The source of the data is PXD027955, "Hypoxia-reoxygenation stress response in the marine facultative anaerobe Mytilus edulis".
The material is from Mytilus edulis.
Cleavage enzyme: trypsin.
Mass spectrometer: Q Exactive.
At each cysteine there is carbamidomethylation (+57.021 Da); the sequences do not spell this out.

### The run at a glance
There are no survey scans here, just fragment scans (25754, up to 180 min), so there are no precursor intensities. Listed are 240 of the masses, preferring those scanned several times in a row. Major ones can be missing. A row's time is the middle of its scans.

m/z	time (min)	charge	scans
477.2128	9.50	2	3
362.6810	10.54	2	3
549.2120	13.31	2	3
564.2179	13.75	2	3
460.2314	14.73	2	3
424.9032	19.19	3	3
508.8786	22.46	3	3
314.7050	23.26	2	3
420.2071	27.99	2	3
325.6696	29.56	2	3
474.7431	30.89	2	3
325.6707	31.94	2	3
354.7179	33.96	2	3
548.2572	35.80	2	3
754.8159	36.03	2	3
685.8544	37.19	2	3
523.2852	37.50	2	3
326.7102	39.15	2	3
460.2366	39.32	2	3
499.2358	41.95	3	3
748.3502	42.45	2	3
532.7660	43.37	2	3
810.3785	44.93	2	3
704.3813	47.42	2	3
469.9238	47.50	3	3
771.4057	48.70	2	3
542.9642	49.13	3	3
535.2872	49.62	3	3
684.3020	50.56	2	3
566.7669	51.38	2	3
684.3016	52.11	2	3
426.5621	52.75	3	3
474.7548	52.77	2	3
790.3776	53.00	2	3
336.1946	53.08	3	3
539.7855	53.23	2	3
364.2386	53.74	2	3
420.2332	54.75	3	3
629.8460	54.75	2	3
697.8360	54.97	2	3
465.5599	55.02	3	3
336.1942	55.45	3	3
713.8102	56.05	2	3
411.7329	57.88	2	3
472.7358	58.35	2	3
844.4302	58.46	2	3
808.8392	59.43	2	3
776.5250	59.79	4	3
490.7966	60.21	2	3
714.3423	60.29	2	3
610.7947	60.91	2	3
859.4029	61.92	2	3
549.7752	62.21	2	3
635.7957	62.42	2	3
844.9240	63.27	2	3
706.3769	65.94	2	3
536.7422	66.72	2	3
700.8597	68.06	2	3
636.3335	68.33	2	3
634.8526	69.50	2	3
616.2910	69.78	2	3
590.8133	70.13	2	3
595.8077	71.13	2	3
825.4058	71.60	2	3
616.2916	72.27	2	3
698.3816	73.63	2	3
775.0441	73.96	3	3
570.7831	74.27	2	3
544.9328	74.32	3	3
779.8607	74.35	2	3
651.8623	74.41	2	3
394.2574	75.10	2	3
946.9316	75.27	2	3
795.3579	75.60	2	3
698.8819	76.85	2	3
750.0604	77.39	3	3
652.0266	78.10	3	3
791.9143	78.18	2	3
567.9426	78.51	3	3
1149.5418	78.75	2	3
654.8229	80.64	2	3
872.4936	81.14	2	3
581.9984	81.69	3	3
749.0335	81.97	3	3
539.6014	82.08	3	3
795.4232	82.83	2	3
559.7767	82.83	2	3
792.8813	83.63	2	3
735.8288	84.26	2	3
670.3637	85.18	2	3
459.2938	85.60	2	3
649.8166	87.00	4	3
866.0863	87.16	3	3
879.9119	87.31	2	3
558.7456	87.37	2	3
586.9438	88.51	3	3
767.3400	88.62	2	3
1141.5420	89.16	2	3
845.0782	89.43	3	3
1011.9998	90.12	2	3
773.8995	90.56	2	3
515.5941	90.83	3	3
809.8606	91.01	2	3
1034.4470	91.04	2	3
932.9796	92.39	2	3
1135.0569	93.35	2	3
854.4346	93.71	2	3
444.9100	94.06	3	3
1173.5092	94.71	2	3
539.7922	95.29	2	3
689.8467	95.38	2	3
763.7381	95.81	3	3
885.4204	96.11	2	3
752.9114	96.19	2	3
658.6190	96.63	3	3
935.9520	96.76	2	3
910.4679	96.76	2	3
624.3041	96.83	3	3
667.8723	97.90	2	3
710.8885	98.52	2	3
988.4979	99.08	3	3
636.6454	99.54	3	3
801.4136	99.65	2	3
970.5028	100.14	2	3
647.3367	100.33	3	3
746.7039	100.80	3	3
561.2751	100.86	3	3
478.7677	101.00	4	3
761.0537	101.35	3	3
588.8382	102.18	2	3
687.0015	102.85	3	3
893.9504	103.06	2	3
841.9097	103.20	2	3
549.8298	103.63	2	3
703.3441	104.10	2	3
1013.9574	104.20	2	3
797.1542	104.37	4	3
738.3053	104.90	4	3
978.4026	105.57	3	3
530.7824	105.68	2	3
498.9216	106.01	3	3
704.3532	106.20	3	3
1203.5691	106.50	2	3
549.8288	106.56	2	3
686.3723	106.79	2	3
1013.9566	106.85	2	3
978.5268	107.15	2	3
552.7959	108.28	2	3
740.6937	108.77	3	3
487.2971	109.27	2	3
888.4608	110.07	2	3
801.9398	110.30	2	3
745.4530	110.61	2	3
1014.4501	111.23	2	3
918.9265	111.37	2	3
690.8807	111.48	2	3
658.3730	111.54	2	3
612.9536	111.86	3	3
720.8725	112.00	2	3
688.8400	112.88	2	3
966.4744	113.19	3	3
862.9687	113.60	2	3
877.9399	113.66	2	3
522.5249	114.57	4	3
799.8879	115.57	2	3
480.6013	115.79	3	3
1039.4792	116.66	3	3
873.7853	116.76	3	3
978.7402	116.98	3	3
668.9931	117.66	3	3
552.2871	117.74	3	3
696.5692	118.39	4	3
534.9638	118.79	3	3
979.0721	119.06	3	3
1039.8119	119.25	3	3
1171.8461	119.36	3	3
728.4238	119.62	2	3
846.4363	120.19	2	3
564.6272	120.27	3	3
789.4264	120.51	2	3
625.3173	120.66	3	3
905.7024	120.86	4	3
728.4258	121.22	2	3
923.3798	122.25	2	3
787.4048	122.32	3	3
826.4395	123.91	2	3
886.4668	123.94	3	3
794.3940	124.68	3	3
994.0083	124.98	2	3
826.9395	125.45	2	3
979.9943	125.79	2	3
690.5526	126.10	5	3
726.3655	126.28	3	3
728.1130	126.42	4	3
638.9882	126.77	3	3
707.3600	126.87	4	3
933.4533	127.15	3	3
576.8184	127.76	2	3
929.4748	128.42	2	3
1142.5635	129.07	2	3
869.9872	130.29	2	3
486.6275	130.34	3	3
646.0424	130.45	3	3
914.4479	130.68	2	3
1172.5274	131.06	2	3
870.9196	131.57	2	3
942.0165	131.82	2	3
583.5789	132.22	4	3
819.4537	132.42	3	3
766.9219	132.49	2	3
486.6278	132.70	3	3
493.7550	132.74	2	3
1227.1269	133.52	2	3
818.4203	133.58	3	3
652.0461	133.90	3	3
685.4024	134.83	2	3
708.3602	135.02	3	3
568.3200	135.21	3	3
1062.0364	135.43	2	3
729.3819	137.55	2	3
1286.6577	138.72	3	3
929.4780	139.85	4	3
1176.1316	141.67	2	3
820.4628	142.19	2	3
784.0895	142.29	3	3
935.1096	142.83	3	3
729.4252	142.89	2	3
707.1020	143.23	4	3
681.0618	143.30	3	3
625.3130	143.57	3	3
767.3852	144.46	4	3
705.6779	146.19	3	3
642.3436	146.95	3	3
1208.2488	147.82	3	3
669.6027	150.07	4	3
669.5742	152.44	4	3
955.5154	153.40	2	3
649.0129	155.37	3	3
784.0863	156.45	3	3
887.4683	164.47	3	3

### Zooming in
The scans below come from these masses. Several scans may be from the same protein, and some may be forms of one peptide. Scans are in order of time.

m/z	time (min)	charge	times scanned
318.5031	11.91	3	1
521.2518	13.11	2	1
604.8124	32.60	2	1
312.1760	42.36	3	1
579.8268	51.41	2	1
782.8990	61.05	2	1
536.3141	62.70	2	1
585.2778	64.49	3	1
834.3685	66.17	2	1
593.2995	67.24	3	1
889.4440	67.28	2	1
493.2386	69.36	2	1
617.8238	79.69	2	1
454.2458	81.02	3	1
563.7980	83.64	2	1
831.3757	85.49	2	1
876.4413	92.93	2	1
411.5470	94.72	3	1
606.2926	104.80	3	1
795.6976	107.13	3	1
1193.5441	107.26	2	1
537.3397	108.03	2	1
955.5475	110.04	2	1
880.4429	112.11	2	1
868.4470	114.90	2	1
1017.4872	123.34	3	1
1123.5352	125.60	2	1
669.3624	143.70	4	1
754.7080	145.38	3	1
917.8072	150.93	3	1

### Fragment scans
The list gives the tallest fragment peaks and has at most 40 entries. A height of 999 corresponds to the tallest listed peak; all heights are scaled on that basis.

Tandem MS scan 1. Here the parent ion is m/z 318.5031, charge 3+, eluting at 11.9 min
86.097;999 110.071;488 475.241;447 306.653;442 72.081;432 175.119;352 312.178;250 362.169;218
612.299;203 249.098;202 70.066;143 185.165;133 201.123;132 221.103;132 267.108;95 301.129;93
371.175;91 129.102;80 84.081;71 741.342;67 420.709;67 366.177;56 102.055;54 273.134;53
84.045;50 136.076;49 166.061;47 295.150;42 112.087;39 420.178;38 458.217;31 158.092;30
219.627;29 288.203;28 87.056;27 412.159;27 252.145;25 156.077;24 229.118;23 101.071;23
Potential peptides:
- LVEHYHR, 99%
Protein: Tyrosine-protein kinase (MEDL_33997, A0A8S3SQZ9)
Fragment ions: 175.119: y1, 312.178: y2, 475.241: y3, 612.299: y4, 306.653: y4++, 741.342: y5, 371.175: y5++, 420.709: y6++, 158.092: y1-NH3, 295.150: y2-NH3, 458.217: y3-NH3, 362.169: y5-H2O++, 185.165: a2, 201.123: internal-VE-CO, 229.118: internal-VE, 249.098: internal-EH-H2O, 267.108: internal-EH, 273.134: internal-HY-CO, 301.129: internal-HY, 366.177: internal-VEH, 72.081: imm V, 84.045: imm E-H2O, 86.097: imm L/I, 102.055: imm E, 110.071: imm H, 112.087: imm R-NH3, 136.076: imm Y

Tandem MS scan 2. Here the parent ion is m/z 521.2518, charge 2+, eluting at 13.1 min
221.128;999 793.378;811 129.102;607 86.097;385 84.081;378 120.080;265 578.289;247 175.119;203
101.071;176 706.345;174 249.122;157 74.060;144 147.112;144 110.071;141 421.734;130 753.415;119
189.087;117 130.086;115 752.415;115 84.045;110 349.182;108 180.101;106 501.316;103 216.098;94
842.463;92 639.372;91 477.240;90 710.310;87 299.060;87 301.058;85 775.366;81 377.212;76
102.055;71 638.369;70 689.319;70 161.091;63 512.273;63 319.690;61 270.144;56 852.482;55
Potential peptides:
- TFSQTQSSR, 99%
Protein: Uncharacterized protein (MEDL_12688, A0A8S3QQI4)
Fragment ions: 175.119: y1, 349.182: y3, 477.240: y4, 578.289: y5, 706.345: y6, 793.378: y7, 249.122: b2, 689.319: y6-NH3, 775.366: y7-H2O, 74.060: a1, 221.128: a2, 216.098: internal-SQ, 84.045: imm Q-NH3, 101.071: imm Q, 120.080: imm F

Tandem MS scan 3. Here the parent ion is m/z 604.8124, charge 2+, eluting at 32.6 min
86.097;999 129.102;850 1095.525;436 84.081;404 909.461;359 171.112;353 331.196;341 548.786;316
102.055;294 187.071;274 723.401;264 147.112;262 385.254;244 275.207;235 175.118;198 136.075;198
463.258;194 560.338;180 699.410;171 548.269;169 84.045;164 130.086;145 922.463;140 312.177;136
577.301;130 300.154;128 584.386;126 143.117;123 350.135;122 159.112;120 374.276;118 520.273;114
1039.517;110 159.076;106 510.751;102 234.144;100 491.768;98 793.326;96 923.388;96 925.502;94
Potential peptides:
- LGEGEYGEVKK, 99%
Protein: Tyrosine-protein kinase (MEDL_33997, A0A8S3SQZ9)
Fragment ions: 147.112: y1, 275.207: y2, 374.276: y3, 560.338: y5, 723.401: y6, 909.461: y8, 1095.525: y10, 548.269: y10++, 171.112: b2, 300.154: b3, 129.102: y1-H2O, 130.086: y1-NH3, 510.751: y9-H2O++, 143.117: a2, 159.076: internal-GE-CO, 187.071: internal-GE, 350.135: internal-GEY, 84.045: imm E-H2O, 84.081: imm K-NH3, 86.097: imm L/I, 102.055: imm E, 136.075: imm Y

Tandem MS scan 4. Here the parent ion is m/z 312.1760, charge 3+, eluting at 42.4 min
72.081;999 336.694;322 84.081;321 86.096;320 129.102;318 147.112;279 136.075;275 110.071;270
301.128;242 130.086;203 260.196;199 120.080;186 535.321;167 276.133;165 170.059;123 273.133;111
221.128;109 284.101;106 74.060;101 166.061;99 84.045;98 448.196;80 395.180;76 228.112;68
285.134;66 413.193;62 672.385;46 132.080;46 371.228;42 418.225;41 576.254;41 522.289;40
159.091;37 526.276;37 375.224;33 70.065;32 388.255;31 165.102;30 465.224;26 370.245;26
Potential peptides:
- VYHFQIK, 99%
Protein: Tyrosine-protein kinase (MEDL_33997, A0A8S3SQZ9)
Fragment ions: 147.112: y1, 74.060: y1++, 260.196: y2, 388.255: y3, 535.321: y4, 672.385: y5, 336.694: y5++, 418.225: y6++, 129.102: y1-H2O, 130.086: y1-NH3, 370.245: y3-H2O, 371.228: y3-NH3, 273.133: internal-YH-CO, 276.133: internal-FQ, 285.134: internal-HF, 301.128: internal-YH, 413.193: internal-HFQ, 448.196: internal-YHF, 526.276: internal-HFQI, 576.254: internal-YHFQ, 72.081: imm V, 84.045: imm Q-NH3, 84.081: imm K-NH3, 86.096: imm L/I, 110.071: imm H, 120.080: imm F, 136.075: imm Y

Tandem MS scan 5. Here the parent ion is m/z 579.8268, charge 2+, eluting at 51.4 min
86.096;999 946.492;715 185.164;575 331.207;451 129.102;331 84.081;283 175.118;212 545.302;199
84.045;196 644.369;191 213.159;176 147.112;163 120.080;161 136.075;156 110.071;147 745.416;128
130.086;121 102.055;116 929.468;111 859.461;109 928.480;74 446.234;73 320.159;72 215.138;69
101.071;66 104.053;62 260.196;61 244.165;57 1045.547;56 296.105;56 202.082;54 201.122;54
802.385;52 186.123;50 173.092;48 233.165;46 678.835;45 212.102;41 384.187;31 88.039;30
Potential peptides:
- IVSNTVVDGVR, 99%
Protein: Uncharacterized protein (MEDL_32889, A0A8S3SEP6)
Fragment ions: 175.118: y1, 331.207: y3, 446.234: y4, 545.302: y5, 644.369: y6, 745.416: y7, 859.461: y8, 946.492: y9, 213.159: b2, 928.480: y9-H2O, 929.468: y9-NH3, 185.164: a2, 201.122: internal-TV, 202.082: internal-SN, 86.096: imm L/I, 88.039: imm D

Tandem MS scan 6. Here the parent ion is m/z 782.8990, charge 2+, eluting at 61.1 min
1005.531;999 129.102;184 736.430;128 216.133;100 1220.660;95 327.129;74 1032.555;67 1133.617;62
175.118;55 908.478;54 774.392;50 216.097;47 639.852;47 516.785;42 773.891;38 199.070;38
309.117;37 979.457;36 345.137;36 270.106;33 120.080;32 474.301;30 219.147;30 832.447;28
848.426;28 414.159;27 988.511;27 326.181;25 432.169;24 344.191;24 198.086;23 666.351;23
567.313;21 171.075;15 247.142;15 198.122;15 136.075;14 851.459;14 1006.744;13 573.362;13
Potential peptides:
- ESQSKPGDYVLSVR, 99%
Protein: Tyrosine-protein phosphatase non-receptor type (MEDL_4107, A0A8S3PZ24)
Fragment ions: 175.118: y1, 474.301: y4, 573.362: y5, 736.430: y6, 851.459: y7, 908.478: y8, 1005.531: y9, 1133.617: y10, 567.313: y10++, 1220.660: y11, 345.137: b3, 432.169: b4, 344.191: y3-NH3, 988.511: y9-NH3, 666.351: y12-NH3++, 199.070: b2-H2O, 327.129: b3-H2O, 414.159: b4-H2O, 773.891: precursor-H2O++, 774.392: precursor-NH3++, 198.086: internal-SQ-H2O, 198.122: internal-SK-H2O, 216.097: internal-SQ, 216.133: internal-SK, 270.106: internal-PGD, 136.075: imm Y

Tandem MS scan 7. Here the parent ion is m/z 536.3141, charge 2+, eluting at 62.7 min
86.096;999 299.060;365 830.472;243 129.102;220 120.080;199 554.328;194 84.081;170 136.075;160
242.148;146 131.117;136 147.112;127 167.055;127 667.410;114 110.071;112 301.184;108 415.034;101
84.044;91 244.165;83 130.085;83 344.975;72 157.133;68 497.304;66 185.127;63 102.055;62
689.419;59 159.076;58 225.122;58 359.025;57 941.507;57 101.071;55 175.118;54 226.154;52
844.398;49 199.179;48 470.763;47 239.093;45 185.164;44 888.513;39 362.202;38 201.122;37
Potential peptides:
- IQYIGPVGPK, 99%
Protein: ADPGK (MEDL_23858, A0A8S3RU46)
Fragment ions: 147.112: y1, 244.165: y2, 301.184: y3, 497.304: y5, 554.328: y6, 667.410: y7, 830.472: y8, 242.148: b2, 129.102: y1-H2O, 130.085: y1-NH3, 226.154: y2-H2O, 941.507: y9-NH3, 225.122: b2-NH3, 84.044: imm Q-NH3, 84.081: imm K-NH3, 86.096: imm L/I, 101.071: imm Q, 136.075: imm Y

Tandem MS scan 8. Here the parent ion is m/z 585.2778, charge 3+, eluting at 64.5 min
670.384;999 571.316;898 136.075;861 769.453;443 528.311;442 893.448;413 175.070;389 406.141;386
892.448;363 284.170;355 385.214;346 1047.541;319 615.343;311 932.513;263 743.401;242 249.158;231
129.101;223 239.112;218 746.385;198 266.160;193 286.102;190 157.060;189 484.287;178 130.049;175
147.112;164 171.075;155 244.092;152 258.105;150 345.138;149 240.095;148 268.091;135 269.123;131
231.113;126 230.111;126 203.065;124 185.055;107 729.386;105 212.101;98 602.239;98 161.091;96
Potential peptides:
- DSTSSTQDYVVSVTHK, 99%
Protein: Tyrosine-protein kinase (MEDL_33997, A0A8S3SQZ9)
Fragment ions: 147.112: y1, 284.170: y2, 385.214: y3, 484.287: y4, 571.316: y5, 670.384: y6, 769.453: y7, 932.513: y8, 1047.541: y9, 203.065: b2, 129.101: y1-H2O, 266.160: y2-H2O, 185.055: b2-H2O, 286.102: b3-H2O, 175.070: a2, 212.101: internal-TQ-H2O, 230.111: internal-TQ, 239.112: internal-TH, 244.092: internal-QD, 345.138: internal-TQD, 136.075: imm Y

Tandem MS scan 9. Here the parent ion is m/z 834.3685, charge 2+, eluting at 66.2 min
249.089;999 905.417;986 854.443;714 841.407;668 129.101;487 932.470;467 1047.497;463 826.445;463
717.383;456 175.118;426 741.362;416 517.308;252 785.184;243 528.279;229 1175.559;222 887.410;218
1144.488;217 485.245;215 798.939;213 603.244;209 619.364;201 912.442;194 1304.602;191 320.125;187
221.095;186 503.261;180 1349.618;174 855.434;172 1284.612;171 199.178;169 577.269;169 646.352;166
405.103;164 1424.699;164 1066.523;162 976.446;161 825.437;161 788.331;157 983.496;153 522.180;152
Potential peptides:
- M(ox)TASDVAAPSAM(ox)HTFV, 90%
Protein: NRCAM (MEDL_24396, A0A8S3RU28)
Fragment ions: 503.261: y4, 905.417: y8, 976.446: y9, 1047.497: y10, 249.089: b2, 320.125: b3, 522.180: b5, 485.245: y4-H2O, 887.410: y8-H2O, 1284.612: y13-CH4SO, 603.244: b6-H2O, 221.095: a2

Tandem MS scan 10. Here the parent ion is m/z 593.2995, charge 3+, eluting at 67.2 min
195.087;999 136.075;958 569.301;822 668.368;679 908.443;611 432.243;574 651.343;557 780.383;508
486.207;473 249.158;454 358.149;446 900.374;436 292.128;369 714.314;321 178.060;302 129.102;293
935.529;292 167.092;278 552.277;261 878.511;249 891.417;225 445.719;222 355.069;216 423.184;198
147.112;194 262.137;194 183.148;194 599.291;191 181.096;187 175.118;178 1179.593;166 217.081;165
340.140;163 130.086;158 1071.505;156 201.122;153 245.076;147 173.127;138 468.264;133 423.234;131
Potential peptides:
- GHYQIDEGPIVHGLDK, 99%
Protein: Tyrosine-protein kinase (MEDL_33997, A0A8S3SQZ9)
Fragment ions: 147.112: y1, 262.137: y2, 432.243: y4, 569.301: y5, 668.368: y6, 878.511: y8, 935.529: y9, 468.264: y9++, 1179.593: y11, 195.087: b2, 358.149: b3, 486.207: b4, 599.291: b5, 714.314: b6, 900.374: b8, 129.102: y1-H2O, 130.086: y1-NH3, 552.277: y5-NH3, 651.343: y6-NH3, 340.140: b3-H2O, 167.092: a2, 217.081: internal-DE-CO, 245.076: internal-DE, 292.128: internal-YQ, 136.075: imm Y

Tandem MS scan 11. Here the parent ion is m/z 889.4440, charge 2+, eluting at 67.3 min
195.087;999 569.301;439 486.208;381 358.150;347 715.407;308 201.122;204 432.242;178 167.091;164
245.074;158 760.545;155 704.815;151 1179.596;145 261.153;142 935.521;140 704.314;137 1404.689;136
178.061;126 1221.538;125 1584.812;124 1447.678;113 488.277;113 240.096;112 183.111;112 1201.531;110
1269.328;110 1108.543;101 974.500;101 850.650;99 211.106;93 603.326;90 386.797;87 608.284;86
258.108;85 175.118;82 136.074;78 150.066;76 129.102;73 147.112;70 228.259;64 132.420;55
The same neutral mass as scan 10, in a different charge state and at about the same time. Recurring here: scan 10's b2, b3, b4, y1, y4, y5, y9 and y11.
Potential peptides:
- GHYQIDEGPIVHGLDK, 99%
Protein: Tyrosine-protein kinase (MEDL_33997, A0A8S3SQZ9)
Fragment ions: 147.112: y1, 432.242: y4, 569.301: y5, 935.521: y9, 1179.596: y11, 195.087: b2, 358.150: b3, 486.208: b4, 129.102: y1-H2O, 167.091: a2, 245.074: internal-DE, 136.074: imm Y

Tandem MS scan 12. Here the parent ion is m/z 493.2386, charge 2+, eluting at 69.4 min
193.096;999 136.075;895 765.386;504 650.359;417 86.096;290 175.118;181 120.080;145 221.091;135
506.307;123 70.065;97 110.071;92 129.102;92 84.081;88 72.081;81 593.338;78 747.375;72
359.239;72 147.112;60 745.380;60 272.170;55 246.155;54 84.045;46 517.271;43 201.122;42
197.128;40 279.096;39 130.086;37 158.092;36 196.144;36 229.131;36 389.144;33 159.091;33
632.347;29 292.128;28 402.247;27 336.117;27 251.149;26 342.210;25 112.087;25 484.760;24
Potential peptides:
- GYDGSFLAR, 99%
Protein: Tyrosine-protein phosphatase non-receptor type (MEDL_4107, A0A8S3PZ24)
Fragment ions: 175.118: y1, 246.155: y2, 359.239: y3, 506.307: y4, 593.338: y5, 650.359: y6, 765.386: y7, 221.091: b2, 336.117: b3, 158.092: y1-NH3, 229.131: y2-NH3, 342.210: y3-NH3, 632.347: y6-H2O, 747.375: y7-H2O, 193.096: a2, 279.096: internal-YD, 292.128: internal-GSF, 86.096: imm L/I, 112.087: imm R-NH3, 120.080: imm F, 136.075: imm Y

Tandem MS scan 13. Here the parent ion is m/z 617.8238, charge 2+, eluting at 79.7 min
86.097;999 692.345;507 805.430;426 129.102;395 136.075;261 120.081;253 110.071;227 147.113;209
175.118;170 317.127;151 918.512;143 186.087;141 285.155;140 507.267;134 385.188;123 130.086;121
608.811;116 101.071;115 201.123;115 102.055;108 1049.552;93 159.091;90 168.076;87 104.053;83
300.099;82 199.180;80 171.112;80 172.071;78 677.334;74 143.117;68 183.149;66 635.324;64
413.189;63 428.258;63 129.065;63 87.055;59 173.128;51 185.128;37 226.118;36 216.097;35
Potential peptides:
- QGMILGQGAFGR, 99%
Protein: receptor protein-tyrosine kinase (MEDL_3471, A0A8S3PYB7)
Fragment ions: 175.118: y1, 507.267: y5, 635.324: y6, 692.345: y7, 805.430: y8, 918.512: y9, 1049.552: y10, 186.087: b2, 317.127: b3, 168.076: b2-H2O, 300.099: b3-NH3, 101.071: a1, 608.811: precursor-H2O++, 129.065: internal-GA, 143.117: internal-LG-CO, 171.112: internal-LG, 86.097: imm L/I, 104.053: imm M, 120.081: imm F

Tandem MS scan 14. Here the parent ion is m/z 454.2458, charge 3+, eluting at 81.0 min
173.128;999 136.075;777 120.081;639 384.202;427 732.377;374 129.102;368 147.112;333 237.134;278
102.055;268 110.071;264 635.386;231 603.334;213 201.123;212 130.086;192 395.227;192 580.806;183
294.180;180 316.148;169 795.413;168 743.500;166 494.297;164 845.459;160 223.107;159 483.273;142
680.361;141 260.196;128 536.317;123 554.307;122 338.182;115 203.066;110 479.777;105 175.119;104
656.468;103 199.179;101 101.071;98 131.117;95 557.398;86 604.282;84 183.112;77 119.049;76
Potential peptides:
- SLSDLIEHYRK, 99%
Protein: Tyrosine-protein phosphatase non-receptor type (MEDL_4107, A0A8S3PZ24)
Fragment ions: 147.112: y1, 603.334: y4, 732.377: y5, 845.459: y6, 479.777: y7++, 580.806: y9++, 201.123: b2, 129.102: y1-H2O, 130.086: y1-NH3, 183.112: b2-H2O, 173.128: a2, 203.066: internal-SD, 316.148: internal-LSD, 102.055: imm E, 110.071: imm H, 136.075: imm Y
Likely co-fragmented peptide: VHFVAEGEVTFK (3+, m/z 454.91): 237.134: b2, 294.180: y2, 384.202: b3, 395.227: y3, 483.273: b4, 494.297: y4, 554.307: b5, 680.361: y6

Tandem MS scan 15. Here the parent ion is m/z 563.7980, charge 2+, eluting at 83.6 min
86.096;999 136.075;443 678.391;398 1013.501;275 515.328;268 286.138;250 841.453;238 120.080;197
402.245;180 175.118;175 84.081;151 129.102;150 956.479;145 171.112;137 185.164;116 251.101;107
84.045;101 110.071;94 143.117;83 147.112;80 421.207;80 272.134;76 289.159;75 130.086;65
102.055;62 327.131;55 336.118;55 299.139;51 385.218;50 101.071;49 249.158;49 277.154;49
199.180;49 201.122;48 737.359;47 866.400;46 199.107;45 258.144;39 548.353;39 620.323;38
Potential peptides:
- LGDYYILNR, 99%
Protein: receptor protein-tyrosine kinase (MEDL_3471, A0A8S3PYB7)
Fragment ions: 175.118: y1, 289.159: y2, 402.245: y3, 515.328: y4, 678.391: y5, 841.453: y6, 956.479: y7, 1013.501: y8, 171.112: b2, 286.138: b3, 272.134: y2-NH3, 385.218: y3-NH3, 143.117: a2, 258.144: a3, 249.158: internal-YI-CO, 277.154: internal-YI, 299.139: internal-YY-CO, 327.131: internal-YY, 336.118: internal-GDY, 86.096: imm L/I, 136.075: imm Y

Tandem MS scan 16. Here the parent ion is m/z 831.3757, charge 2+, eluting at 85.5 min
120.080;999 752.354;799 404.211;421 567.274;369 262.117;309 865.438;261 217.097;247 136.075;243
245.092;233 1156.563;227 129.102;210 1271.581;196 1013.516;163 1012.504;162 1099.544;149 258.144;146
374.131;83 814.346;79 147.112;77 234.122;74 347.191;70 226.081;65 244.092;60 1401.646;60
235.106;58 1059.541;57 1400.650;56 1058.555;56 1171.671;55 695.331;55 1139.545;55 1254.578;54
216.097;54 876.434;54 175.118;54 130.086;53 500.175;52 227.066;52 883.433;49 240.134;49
Potential peptides:
- FNEDGSFIGQYGAEK, 99%
Protein: NRCAM (MEDL_24396, A0A8S3RU28)
Fragment ions: 147.112: y1, 347.191: y3, 404.211: y4, 567.274: y5, 695.331: y6, 752.354: y7, 865.438: y8, 1012.504: y9, 1099.544: y10, 1156.563: y11, 1271.581: y12, 262.117: b2, 129.102: y1-H2O, 130.086: y1-NH3, 258.144: y2-H2O, 245.092: b2-NH3, 374.131: b3-NH3, 234.122: a2, 216.097: internal-NE-CO, 217.097: internal-SF-H2O, 226.081: internal-NE-H2O, 235.106: internal-SF, 244.092: internal-NE, 120.080: imm F, 136.075: imm Y, 1013.516: y9 M+1

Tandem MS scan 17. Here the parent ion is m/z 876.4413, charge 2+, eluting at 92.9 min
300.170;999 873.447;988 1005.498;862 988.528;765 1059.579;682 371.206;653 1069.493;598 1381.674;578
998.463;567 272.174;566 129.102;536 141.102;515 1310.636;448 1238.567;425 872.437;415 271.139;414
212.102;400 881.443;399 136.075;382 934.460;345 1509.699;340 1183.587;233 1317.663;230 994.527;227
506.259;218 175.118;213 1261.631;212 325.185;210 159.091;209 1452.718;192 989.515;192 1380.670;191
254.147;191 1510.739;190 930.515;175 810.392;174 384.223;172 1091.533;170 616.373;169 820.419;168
Potential peptides:
- LWAAQIANGM(ox)QYLEK, 90%
Protein: Tyrosine-protein kinase (MEDL_33997, A0A8S3SQZ9)
Fragment ions: 998.463: y8, 1069.493: y9, 1310.636: y11, 1381.674: y12, 1452.718: y13, 300.170: b2, 371.206: b3, 129.102: y1-H2O, 820.419: y7-CH4SO, 934.460: y8-CH4SO, 1005.498: y9-CH4SO, 272.174: a2, 271.139: internal-AAQ, 384.223: internal-AAQI, 136.075: imm Y, 159.091: imm W

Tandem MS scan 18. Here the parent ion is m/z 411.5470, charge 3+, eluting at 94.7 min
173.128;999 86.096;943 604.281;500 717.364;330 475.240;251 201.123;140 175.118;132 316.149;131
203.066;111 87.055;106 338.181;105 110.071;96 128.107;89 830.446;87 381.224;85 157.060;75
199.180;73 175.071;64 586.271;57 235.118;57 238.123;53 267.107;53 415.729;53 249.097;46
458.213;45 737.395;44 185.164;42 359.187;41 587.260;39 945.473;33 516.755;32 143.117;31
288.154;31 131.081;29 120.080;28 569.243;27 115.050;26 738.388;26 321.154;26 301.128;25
Compared with scan 14, the neutral mass is about 128.10 Da lighter. The peaks in common include that scan's b2. Shifted by that mass, divided by the ion's charge: that scan's y4 to 475.240 (y3 here), y5 to 604.281 (y4 here), y6 to 717.364 (y5 here), y7++ to 415.729 (y6++ here), y9++ to 516.755 (y8++ here).
Potential peptides:
- SLSDLIEHYR, 99%
Protein: Tyrosine-protein phosphatase non-receptor type (MEDL_4107, A0A8S3PZ24)
Fragment ions: 175.118: y1, 338.181: y2, 475.240: y3, 238.123: y3++, 604.281: y4, 717.364: y5, 359.187: y5++, 830.446: y6, 415.729: y6++, 945.473: y7, 516.755: y8++, 201.123: b2, 288.154: b3, 321.154: y2-NH3, 458.213: y3-NH3, 586.271: y4-H2O, 587.260: y4-NH3, 173.128: a2, 175.071: internal-SD-CO, 203.066: internal-SD, 249.097: internal-EH-H2O, 267.107: internal-EH, 301.128: internal-HY, 316.149: internal-LSD, 86.096: imm L/I, 110.071: imm H

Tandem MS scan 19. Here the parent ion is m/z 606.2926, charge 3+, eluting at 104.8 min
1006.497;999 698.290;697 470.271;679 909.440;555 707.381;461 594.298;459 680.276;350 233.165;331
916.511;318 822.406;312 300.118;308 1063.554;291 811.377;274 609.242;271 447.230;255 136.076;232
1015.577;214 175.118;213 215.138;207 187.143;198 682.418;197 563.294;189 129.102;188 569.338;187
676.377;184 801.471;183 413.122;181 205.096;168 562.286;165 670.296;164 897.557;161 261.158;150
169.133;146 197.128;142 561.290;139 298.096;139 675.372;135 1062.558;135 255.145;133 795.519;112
Potential peptides:
- HCDLTAIPSDLFANSR, 99%
Protein: CPN2 (MEDL_22407, A0A8S3RJI7)
Fragment ions: 175.118: y1, 447.230: y4, 594.298: y5, 707.381: y6, 822.406: y7, 909.440: y8, 1006.497: y9, 298.096: b2, 413.122: b3, 698.290: b6, 811.377: b7, 609.242: b5-H2O, 680.276: b6-H2O, 670.296: a6, 187.143: internal-LT-CO, 197.128: internal-LT-H2O, 215.138: internal-LT, 300.118: internal-PSD
Likely co-fragmented peptide: FLTLEADKTLLVPTPR (3+, m/z 605.35): 261.158: b2, 470.271: y4, 569.338: y5, 675.372: b6, 682.418: y6

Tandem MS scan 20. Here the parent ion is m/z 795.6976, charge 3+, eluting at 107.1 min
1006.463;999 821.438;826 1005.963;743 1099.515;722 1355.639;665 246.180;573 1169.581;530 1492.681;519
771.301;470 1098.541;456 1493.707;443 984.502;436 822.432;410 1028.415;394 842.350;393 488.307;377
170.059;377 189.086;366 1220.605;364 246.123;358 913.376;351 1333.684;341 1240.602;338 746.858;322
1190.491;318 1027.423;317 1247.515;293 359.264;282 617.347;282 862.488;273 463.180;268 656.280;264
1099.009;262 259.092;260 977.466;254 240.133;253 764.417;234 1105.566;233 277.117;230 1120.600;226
Potential peptides:
- TSWGSTCLHDAANYGFEEIVK, 99%
Protein: Tyrosine-protein kinase (MEDL_33997, A0A8S3SQZ9)
Fragment ions: 246.180: y2, 359.264: y3, 488.307: y4, 617.347: y5, 764.417: y6, 821.438: y7, 984.502: y8, 1098.541: y9, 1169.581: y10, 1355.639: y12, 746.858: y13++, 1005.963: y18++, 1099.009: y19++, 189.086: b2, 259.092: internal-EE, 277.117: internal-FE, 463.180: internal-GFEE, 1006.463: y18++ M+1

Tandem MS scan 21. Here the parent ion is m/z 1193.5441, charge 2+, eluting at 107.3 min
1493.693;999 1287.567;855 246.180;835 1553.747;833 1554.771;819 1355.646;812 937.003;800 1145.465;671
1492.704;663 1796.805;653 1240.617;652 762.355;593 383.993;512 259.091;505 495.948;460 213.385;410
Potential peptides:
- TSWGSTCLHDAANYGFEEIVK isolated at M+1, 90%
Protein: Tyrosine-protein kinase (MEDL_33997, A0A8S3SQZ9)
Fragment ions: 246.180: y2, 1240.617: y11, 1355.646: y12, 1492.704: y13, 1145.465: b10, 259.091: internal-EE

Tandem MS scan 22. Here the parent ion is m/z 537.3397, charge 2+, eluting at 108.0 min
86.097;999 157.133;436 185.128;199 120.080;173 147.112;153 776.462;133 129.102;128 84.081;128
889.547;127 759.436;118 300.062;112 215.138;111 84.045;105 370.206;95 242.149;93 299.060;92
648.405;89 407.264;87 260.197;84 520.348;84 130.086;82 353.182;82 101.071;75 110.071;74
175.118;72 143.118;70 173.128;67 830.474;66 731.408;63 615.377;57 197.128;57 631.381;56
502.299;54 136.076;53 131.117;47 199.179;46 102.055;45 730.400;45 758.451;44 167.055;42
Potential peptides:
- ALLQQLFLK, 99%
Protein: Protein BCCIP homolog (MEDL_24754, A0A8S3RWG5)
Fragment ions: 147.112: y1, 260.197: y2, 407.264: y3, 520.348: y4, 648.405: y5, 776.462: y6, 889.547: y7, 185.128: b2, 129.102: y1-H2O, 130.086: y1-NH3, 631.381: y5-NH3, 759.436: y6-NH3, 157.133: a2, 242.149: internal-LQ, 370.206: internal-LQQ, 502.299: internal-QLFL, 84.045: imm Q-NH3, 84.081: imm K-NH3, 86.097: imm L/I, 101.071: imm Q, 120.080: imm F

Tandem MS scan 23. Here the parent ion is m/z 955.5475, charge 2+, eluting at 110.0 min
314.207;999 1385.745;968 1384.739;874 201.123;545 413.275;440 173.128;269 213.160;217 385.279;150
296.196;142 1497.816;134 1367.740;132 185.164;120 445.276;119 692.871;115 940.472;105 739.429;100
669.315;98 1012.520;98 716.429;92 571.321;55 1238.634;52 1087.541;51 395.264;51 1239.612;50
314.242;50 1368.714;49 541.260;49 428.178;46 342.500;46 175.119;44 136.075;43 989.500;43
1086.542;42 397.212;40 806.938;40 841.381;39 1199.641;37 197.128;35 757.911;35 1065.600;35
Potential peptides:
- TVLVIPSENLQTAVANIK, 90%
Protein: Protein BCCIP homolog (MEDL_24754, A0A8S3RWG5)
Fragment ions: 445.276: y4, 716.429: y7, 1384.739: y13, 692.871: y13++, 1497.816: y14, 201.123: b2, 314.207: b3, 413.275: b4, 296.196: b3-H2O, 395.264: b4-H2O, 173.128: a2, 385.279: a4, 185.164: internal-VL-CO, 213.160: internal-VL, 428.178: internal-PSEN, 541.260: internal-PSENL, 669.315: internal-PSENLQ, 1385.745: y13 M+1

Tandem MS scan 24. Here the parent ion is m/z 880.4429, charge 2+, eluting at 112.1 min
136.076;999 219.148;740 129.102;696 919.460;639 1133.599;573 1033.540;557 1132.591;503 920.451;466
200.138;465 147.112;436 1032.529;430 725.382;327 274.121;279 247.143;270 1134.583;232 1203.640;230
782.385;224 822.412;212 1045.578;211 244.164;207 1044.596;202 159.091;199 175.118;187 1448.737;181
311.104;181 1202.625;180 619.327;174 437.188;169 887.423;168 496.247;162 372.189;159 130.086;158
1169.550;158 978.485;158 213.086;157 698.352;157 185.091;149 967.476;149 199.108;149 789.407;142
Potential peptides:
- FVYM(ox)AVLHYLETEK isolated at M+1, 99%
Protein: Tyrosine-protein phosphatase non-receptor type (MEDL_4107, A0A8S3PZ24)
Fragment ions: 147.112: y1, 619.327: y5, 782.385: y6, 1032.529: y8, 1202.625: y10, 247.143: b2, 129.102: y1-H2O, 130.086: y1-NH3, 1448.737: y12-CH4SO, 822.412: b7-H2O, 219.148: a2, 136.076: imm Y, 1033.540: y8 M+1

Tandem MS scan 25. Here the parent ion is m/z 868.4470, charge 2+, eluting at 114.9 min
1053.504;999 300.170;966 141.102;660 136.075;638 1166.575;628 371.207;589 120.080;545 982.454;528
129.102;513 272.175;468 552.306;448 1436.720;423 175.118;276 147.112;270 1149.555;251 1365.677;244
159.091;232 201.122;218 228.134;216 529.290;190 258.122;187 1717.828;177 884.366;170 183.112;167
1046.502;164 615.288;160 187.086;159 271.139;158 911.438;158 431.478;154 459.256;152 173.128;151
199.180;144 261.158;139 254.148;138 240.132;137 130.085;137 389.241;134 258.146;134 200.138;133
Against scan 17, the neutral mass is about 15.99 Da lighter. Recurring here: scan 17's b2 and b3. Moved by the same mass: scan 17's y8 to 982.454, y9 to 1053.504, y12 to 1365.677, y13 to 1436.720.
Potential peptides:
- LWAAQIANGMQYLEK, 99%
Protein: Tyrosine-protein kinase (MEDL_33997, A0A8S3SQZ9)
Fragment ions: 147.112: y1, 389.241: y3, 552.306: y4, 982.454: y8, 1053.504: y9, 1166.575: y10, 1365.677: y12, 1436.720: y13, 300.170: b2, 371.207: b3, 129.102: y1-H2O, 130.085: y1-NH3, 258.146: y2-H2O, 1149.555: y10-NH3, 272.175: a2, 258.122: internal-WA, 271.139: internal-AAQ, 136.075: imm Y, 159.091: imm W

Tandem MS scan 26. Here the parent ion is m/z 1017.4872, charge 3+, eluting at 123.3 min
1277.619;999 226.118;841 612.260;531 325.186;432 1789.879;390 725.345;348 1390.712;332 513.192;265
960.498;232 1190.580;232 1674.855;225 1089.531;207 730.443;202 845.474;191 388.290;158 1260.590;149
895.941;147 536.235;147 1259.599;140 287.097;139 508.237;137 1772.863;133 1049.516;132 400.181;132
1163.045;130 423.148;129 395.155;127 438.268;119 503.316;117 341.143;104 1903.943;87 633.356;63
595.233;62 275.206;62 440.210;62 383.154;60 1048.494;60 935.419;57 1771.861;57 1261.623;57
Potential peptides:
- DGDPQVIGSDYIN(deam)GNLISTEDDNLDLKK isolated at M+1, 85%
Protein: Tyrosine-protein phosphatase non-receptor type (MEDL_4107, A0A8S3PZ24)
Fragment ions: 275.206: y2, 388.290: y3, 503.316: y4, 730.443: y6, 845.474: y7, 960.498: y8, 1089.531: y9, 1190.580: y10, 1277.619: y11, 1390.712: y12, 1674.855: y15, 1789.879: y16, 1163.045: y21++, 513.192: b5, 612.260: b6, 725.345: b7, 1260.590: b12, 1772.863: b17, 1259.599: y11-H2O, 1771.861: y16-H2O, 595.233: b6-NH3, 226.118: internal-PQ, 287.097: internal-N(deam)GN, 325.186: internal-PQV, 341.143: internal-DPQ, 400.181: internal-IN(deam)GN, 423.148: internal-GSDY, 438.268: internal-PQVI, 440.210: internal-DPQV

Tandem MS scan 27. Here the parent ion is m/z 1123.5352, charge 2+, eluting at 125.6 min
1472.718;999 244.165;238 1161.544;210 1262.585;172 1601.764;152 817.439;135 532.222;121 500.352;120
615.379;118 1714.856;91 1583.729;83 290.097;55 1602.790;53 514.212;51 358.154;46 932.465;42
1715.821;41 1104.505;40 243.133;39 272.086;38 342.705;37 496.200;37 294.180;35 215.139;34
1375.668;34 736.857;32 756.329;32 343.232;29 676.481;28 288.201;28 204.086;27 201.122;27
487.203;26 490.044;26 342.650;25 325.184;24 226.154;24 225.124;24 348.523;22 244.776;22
Potential peptides:
- SSDLELEPLTGGDDSDDVILR, 99%
Protein: receptor protein-tyrosine kinase (MEDL_3471, A0A8S3PYB7)
Fragment ions: 288.201: y2, 500.352: y4, 615.379: y5, 817.439: y7, 932.465: y8, 1104.505: y10, 1161.544: y11, 1262.585: y12, 1375.668: y13, 1472.718: y14, 736.857: y14++, 1601.764: y15, 1714.856: y16, 290.097: b3, 532.222: b5, 1583.729: y15-H2O, 272.086: b3-H2O, 514.212: b5-H2O, 756.329: b7-H2O, 215.139: internal-LT, 225.124: internal-LE-H2O, 243.133: internal-LE

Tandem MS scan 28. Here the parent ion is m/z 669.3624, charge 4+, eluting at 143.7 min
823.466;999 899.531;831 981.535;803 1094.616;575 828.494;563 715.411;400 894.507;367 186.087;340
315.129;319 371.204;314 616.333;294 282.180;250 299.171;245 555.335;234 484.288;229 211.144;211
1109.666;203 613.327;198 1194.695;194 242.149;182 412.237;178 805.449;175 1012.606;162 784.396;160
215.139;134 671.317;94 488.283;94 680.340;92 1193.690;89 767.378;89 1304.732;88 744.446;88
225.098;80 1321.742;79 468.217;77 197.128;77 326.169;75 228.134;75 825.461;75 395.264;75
Potential peptides:
- GQELWGLVNNAGLQVISAPLELHSK isolated at M+1, 55%
- GQELWGLVN(deam)NAGLQVISAPLELHSK, 25%
- GQELWGLVNN(deam)AGLQVISAPLELHSK, 20%
The 1 Da shift has two readings: isotope or deamidation.
Protein: RDH16 (MEDL_20250, A0A8S3RD90)
Fragment ions (top candidate): 371.204: y3, 484.288: y4, 613.327: y5, 823.466: y7, 412.237: y7++, 894.507: y8, 981.535: y9, 1094.616: y10, 1193.690: y11, 1321.742: y12, 186.087: b2, 315.129: b3, 671.317: b6, 784.396: b7, 805.449: y7-H2O, 1304.732: y12-NH3, 767.378: b7-NH3, 211.144: internal-PL, 225.098: internal-HS, 228.134: internal-QV, 242.149: internal-LQ, 282.180: internal-APL, 299.171: internal-GLQ, 1194.695: y11 M+1

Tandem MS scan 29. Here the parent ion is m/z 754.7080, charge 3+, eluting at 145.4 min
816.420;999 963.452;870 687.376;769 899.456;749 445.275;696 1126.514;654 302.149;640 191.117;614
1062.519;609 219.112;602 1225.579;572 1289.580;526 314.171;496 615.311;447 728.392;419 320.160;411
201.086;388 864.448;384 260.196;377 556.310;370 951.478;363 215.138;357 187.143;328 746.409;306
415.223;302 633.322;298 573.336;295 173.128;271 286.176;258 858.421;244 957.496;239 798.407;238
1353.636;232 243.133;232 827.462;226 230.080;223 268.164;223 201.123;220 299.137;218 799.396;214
Potential peptides:
- FATLAELVQYYM(ox)ENQGQLK, 99%
Protein: Tyrosine-protein phosphatase non-receptor type (MEDL_4107, A0A8S3PZ24)
Fragment ions: 260.196: y2, 445.275: y4, 573.336: y5, 687.376: y6, 816.420: y7, 963.452: y8, 1126.514: y9, 1289.580: y10, 219.112: b2, 320.160: b3, 633.322: b6, 746.409: b7, 556.310: y5-NH3, 798.407: y7-H2O, 799.396: y7-NH3, 899.456: y8-CH4SO, 1062.519: y9-CH4SO, 1225.579: y10-CH4SO, 1353.636: y11-CH4SO, 302.149: b3-H2O, 615.311: b6-H2O, 728.392: b7-H2O, 827.462: b8-H2O, 191.117: a2, 187.143: internal-TL-CO, 201.086: internal-AE, 215.138: internal-TL, 243.133: internal-EL, 268.164: internal-ATL-H2O, 286.176: internal-ATL, 314.171: internal-LAE

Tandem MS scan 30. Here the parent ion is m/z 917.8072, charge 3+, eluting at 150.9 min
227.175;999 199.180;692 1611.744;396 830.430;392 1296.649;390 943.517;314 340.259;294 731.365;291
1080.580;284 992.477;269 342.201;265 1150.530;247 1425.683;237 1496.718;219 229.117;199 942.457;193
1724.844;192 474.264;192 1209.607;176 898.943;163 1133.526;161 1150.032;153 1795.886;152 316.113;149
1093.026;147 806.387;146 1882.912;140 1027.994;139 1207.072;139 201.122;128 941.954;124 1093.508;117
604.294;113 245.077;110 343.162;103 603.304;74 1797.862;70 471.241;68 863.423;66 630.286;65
Potential peptides:
- LLLLDEATSALDAESEHLVQEAIDR, 99%
Protein: Uncharacterized protein (MEDL_20529, A0A8S3RGM5)
Fragment ions: 474.264: y4, 603.304: y5, 731.365: y6, 830.430: y7, 943.517: y8, 1080.580: y9, 1209.607: y10, 1296.649: y11, 1425.683: y12, 1496.718: y13, 1611.744: y14, 806.387: y14++, 1724.844: y15, 1795.886: y16, 1882.912: y17, 941.954: y17++, 992.477: y18++, 1027.994: y19++, 1150.032: y21++, 227.175: b2, 340.259: b3, 199.180: a2, 201.122: internal-LD-CO, 229.117: internal-LD, 245.077: internal-DE, 316.113: internal-DEA, 342.201: internal-LLD, 471.241: internal-LLDE, 942.457: y17++ M+1, 1150.530: y21++ M+1

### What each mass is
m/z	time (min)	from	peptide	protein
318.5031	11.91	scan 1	LVEHYHR	Tyrosine-protein kinase (A0A8S3SQZ9)
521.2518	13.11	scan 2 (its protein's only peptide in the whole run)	TFSQTQSSR	Uncharacterized protein (A0A8S3QQI4) (rests on one peptide)
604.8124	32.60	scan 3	LGEGEYGEVKK	Tyrosine-protein kinase (A0A8S3SQZ9)
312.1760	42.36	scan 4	VYHFQIK	Tyrosine-protein kinase (A0A8S3SQZ9)
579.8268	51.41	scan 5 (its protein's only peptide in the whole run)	IVSNTVVDGVR	Uncharacterized protein (A0A8S3SEP6) (rests on one peptide)
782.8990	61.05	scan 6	ESQSKPGDYVLSVR	Tyrosine-protein phosphatase non-receptor type (A0A8S3PZ24)
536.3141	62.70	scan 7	IQYIGPVGPK	ADPGK (A0A8S3RU46)
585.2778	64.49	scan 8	DSTSSTQDYVVSVTHK	Tyrosine-protein kinase (A0A8S3SQZ9)
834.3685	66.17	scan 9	M(ox)TASDVAAPSAM(ox)HTFV	NRCAM (A0A8S3RU28)
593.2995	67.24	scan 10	GHYQIDEGPIVHGLDK	Tyrosine-protein kinase (A0A8S3SQZ9)
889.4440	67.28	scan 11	GHYQIDEGPIVHGLDK	Tyrosine-protein kinase (A0A8S3SQZ9)
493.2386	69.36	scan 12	GYDGSFLAR	Tyrosine-protein phosphatase non-receptor type (A0A8S3PZ24)
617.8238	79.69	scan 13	QGMILGQGAFGR	receptor protein-tyrosine kinase (A0A8S3PYB7)
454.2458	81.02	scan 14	SLSDLIEHYRK	Tyrosine-protein phosphatase non-receptor type (A0A8S3PZ24)
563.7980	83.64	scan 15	LGDYYILNR	receptor protein-tyrosine kinase (A0A8S3PYB7)
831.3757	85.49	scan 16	FNEDGSFIGQYGAEK	NRCAM (A0A8S3RU28)
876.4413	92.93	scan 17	LWAAQIANGM(ox)QYLEK	Tyrosine-protein kinase (A0A8S3SQZ9)
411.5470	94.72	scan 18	SLSDLIEHYR	Tyrosine-protein phosphatase non-receptor type (A0A8S3PZ24)
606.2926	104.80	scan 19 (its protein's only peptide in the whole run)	HCDLTAIPSDLFANSR	CPN2 (A0A8S3RJI7) (rests on one peptide)
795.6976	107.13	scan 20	TSWGSTCLHDAANYGFEEIVK	Tyrosine-protein kinase (A0A8S3SQZ9)
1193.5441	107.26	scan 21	TSWGSTCLHDAANYGFEEIVK isolated at M+1	Tyrosine-protein kinase (A0A8S3SQZ9)
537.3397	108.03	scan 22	ALLQQLFLK	Protein BCCIP homolog (A0A8S3RWG5)
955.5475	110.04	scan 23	TVLVIPSENLQTAVANIK	Protein BCCIP homolog (A0A8S3RWG5)
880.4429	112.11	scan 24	FVYM(ox)AVLHYLETEK isolated at M+1	Tyrosine-protein phosphatase non-receptor type (A0A8S3PZ24)
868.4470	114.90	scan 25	LWAAQIANGMQYLEK	Tyrosine-protein kinase (A0A8S3SQZ9)
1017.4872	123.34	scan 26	DGDPQVIGSDYIN(deam)GNLISTEDDNLDLKK isolated at M+1	Tyrosine-protein phosphatase non-receptor type (A0A8S3PZ24)
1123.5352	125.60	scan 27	SSDLELEPLTGGDDSDDVILR	receptor protein-tyrosine kinase (A0A8S3PYB7)
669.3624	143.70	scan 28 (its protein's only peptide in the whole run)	GQELWGLVNNAGLQVISAPLELHSK isolated at M+1 (uncertain)	RDH16 (A0A8S3RD90) (rests on one peptide)
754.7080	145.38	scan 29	FATLAELVQYYM(ox)ENQGQLK	Tyrosine-protein phosphatase non-receptor type (A0A8S3PZ24)
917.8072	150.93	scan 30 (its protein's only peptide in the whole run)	LLLLDEATSALDAESEHLVQEAIDR	Uncharacterized protein (A0A8S3RGM5) (rests on one peptide)

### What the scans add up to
- Scans 1, 3, 4, 8, 10, 11, 17, 20, 21 and 25: 7 peptides of Tyrosine-protein kinase (MEDL_33997, A0A8S3SQZ9). These scans cover residues 82-97, 100-106, 111-126, 192-212, 406-412, 528-538 and 631-645 of its 809 residues.
- Scans 6, 12, 14, 18, 24, 26 and 29: 7 peptides of Tyrosine-protein phosphatase non-receptor type (MEDL_4107, A0A8S3PZ24). These scans cover residues 46-54, 93-111, 161-174, 203-213, 346-373 and 577-590 of its 660 residues.
- Scans 9 and 16: 2 peptides of NRCAM (MEDL_24396, A0A8S3RU28). These scans cover residues 269-299 of its 299 residues.
- Scans 13, 15 and 27: 3 peptides of receptor protein-tyrosine kinase (MEDL_3471, A0A8S3PYB7). These scans cover residues 163-171, 495-506 and 881-901 of its 998 residues.
- Scans 22 and 23: 2 peptides of Protein BCCIP homolog (MEDL_24754, A0A8S3RWG5). These scans cover residues 65-73 and 269-286 of its 292 residues.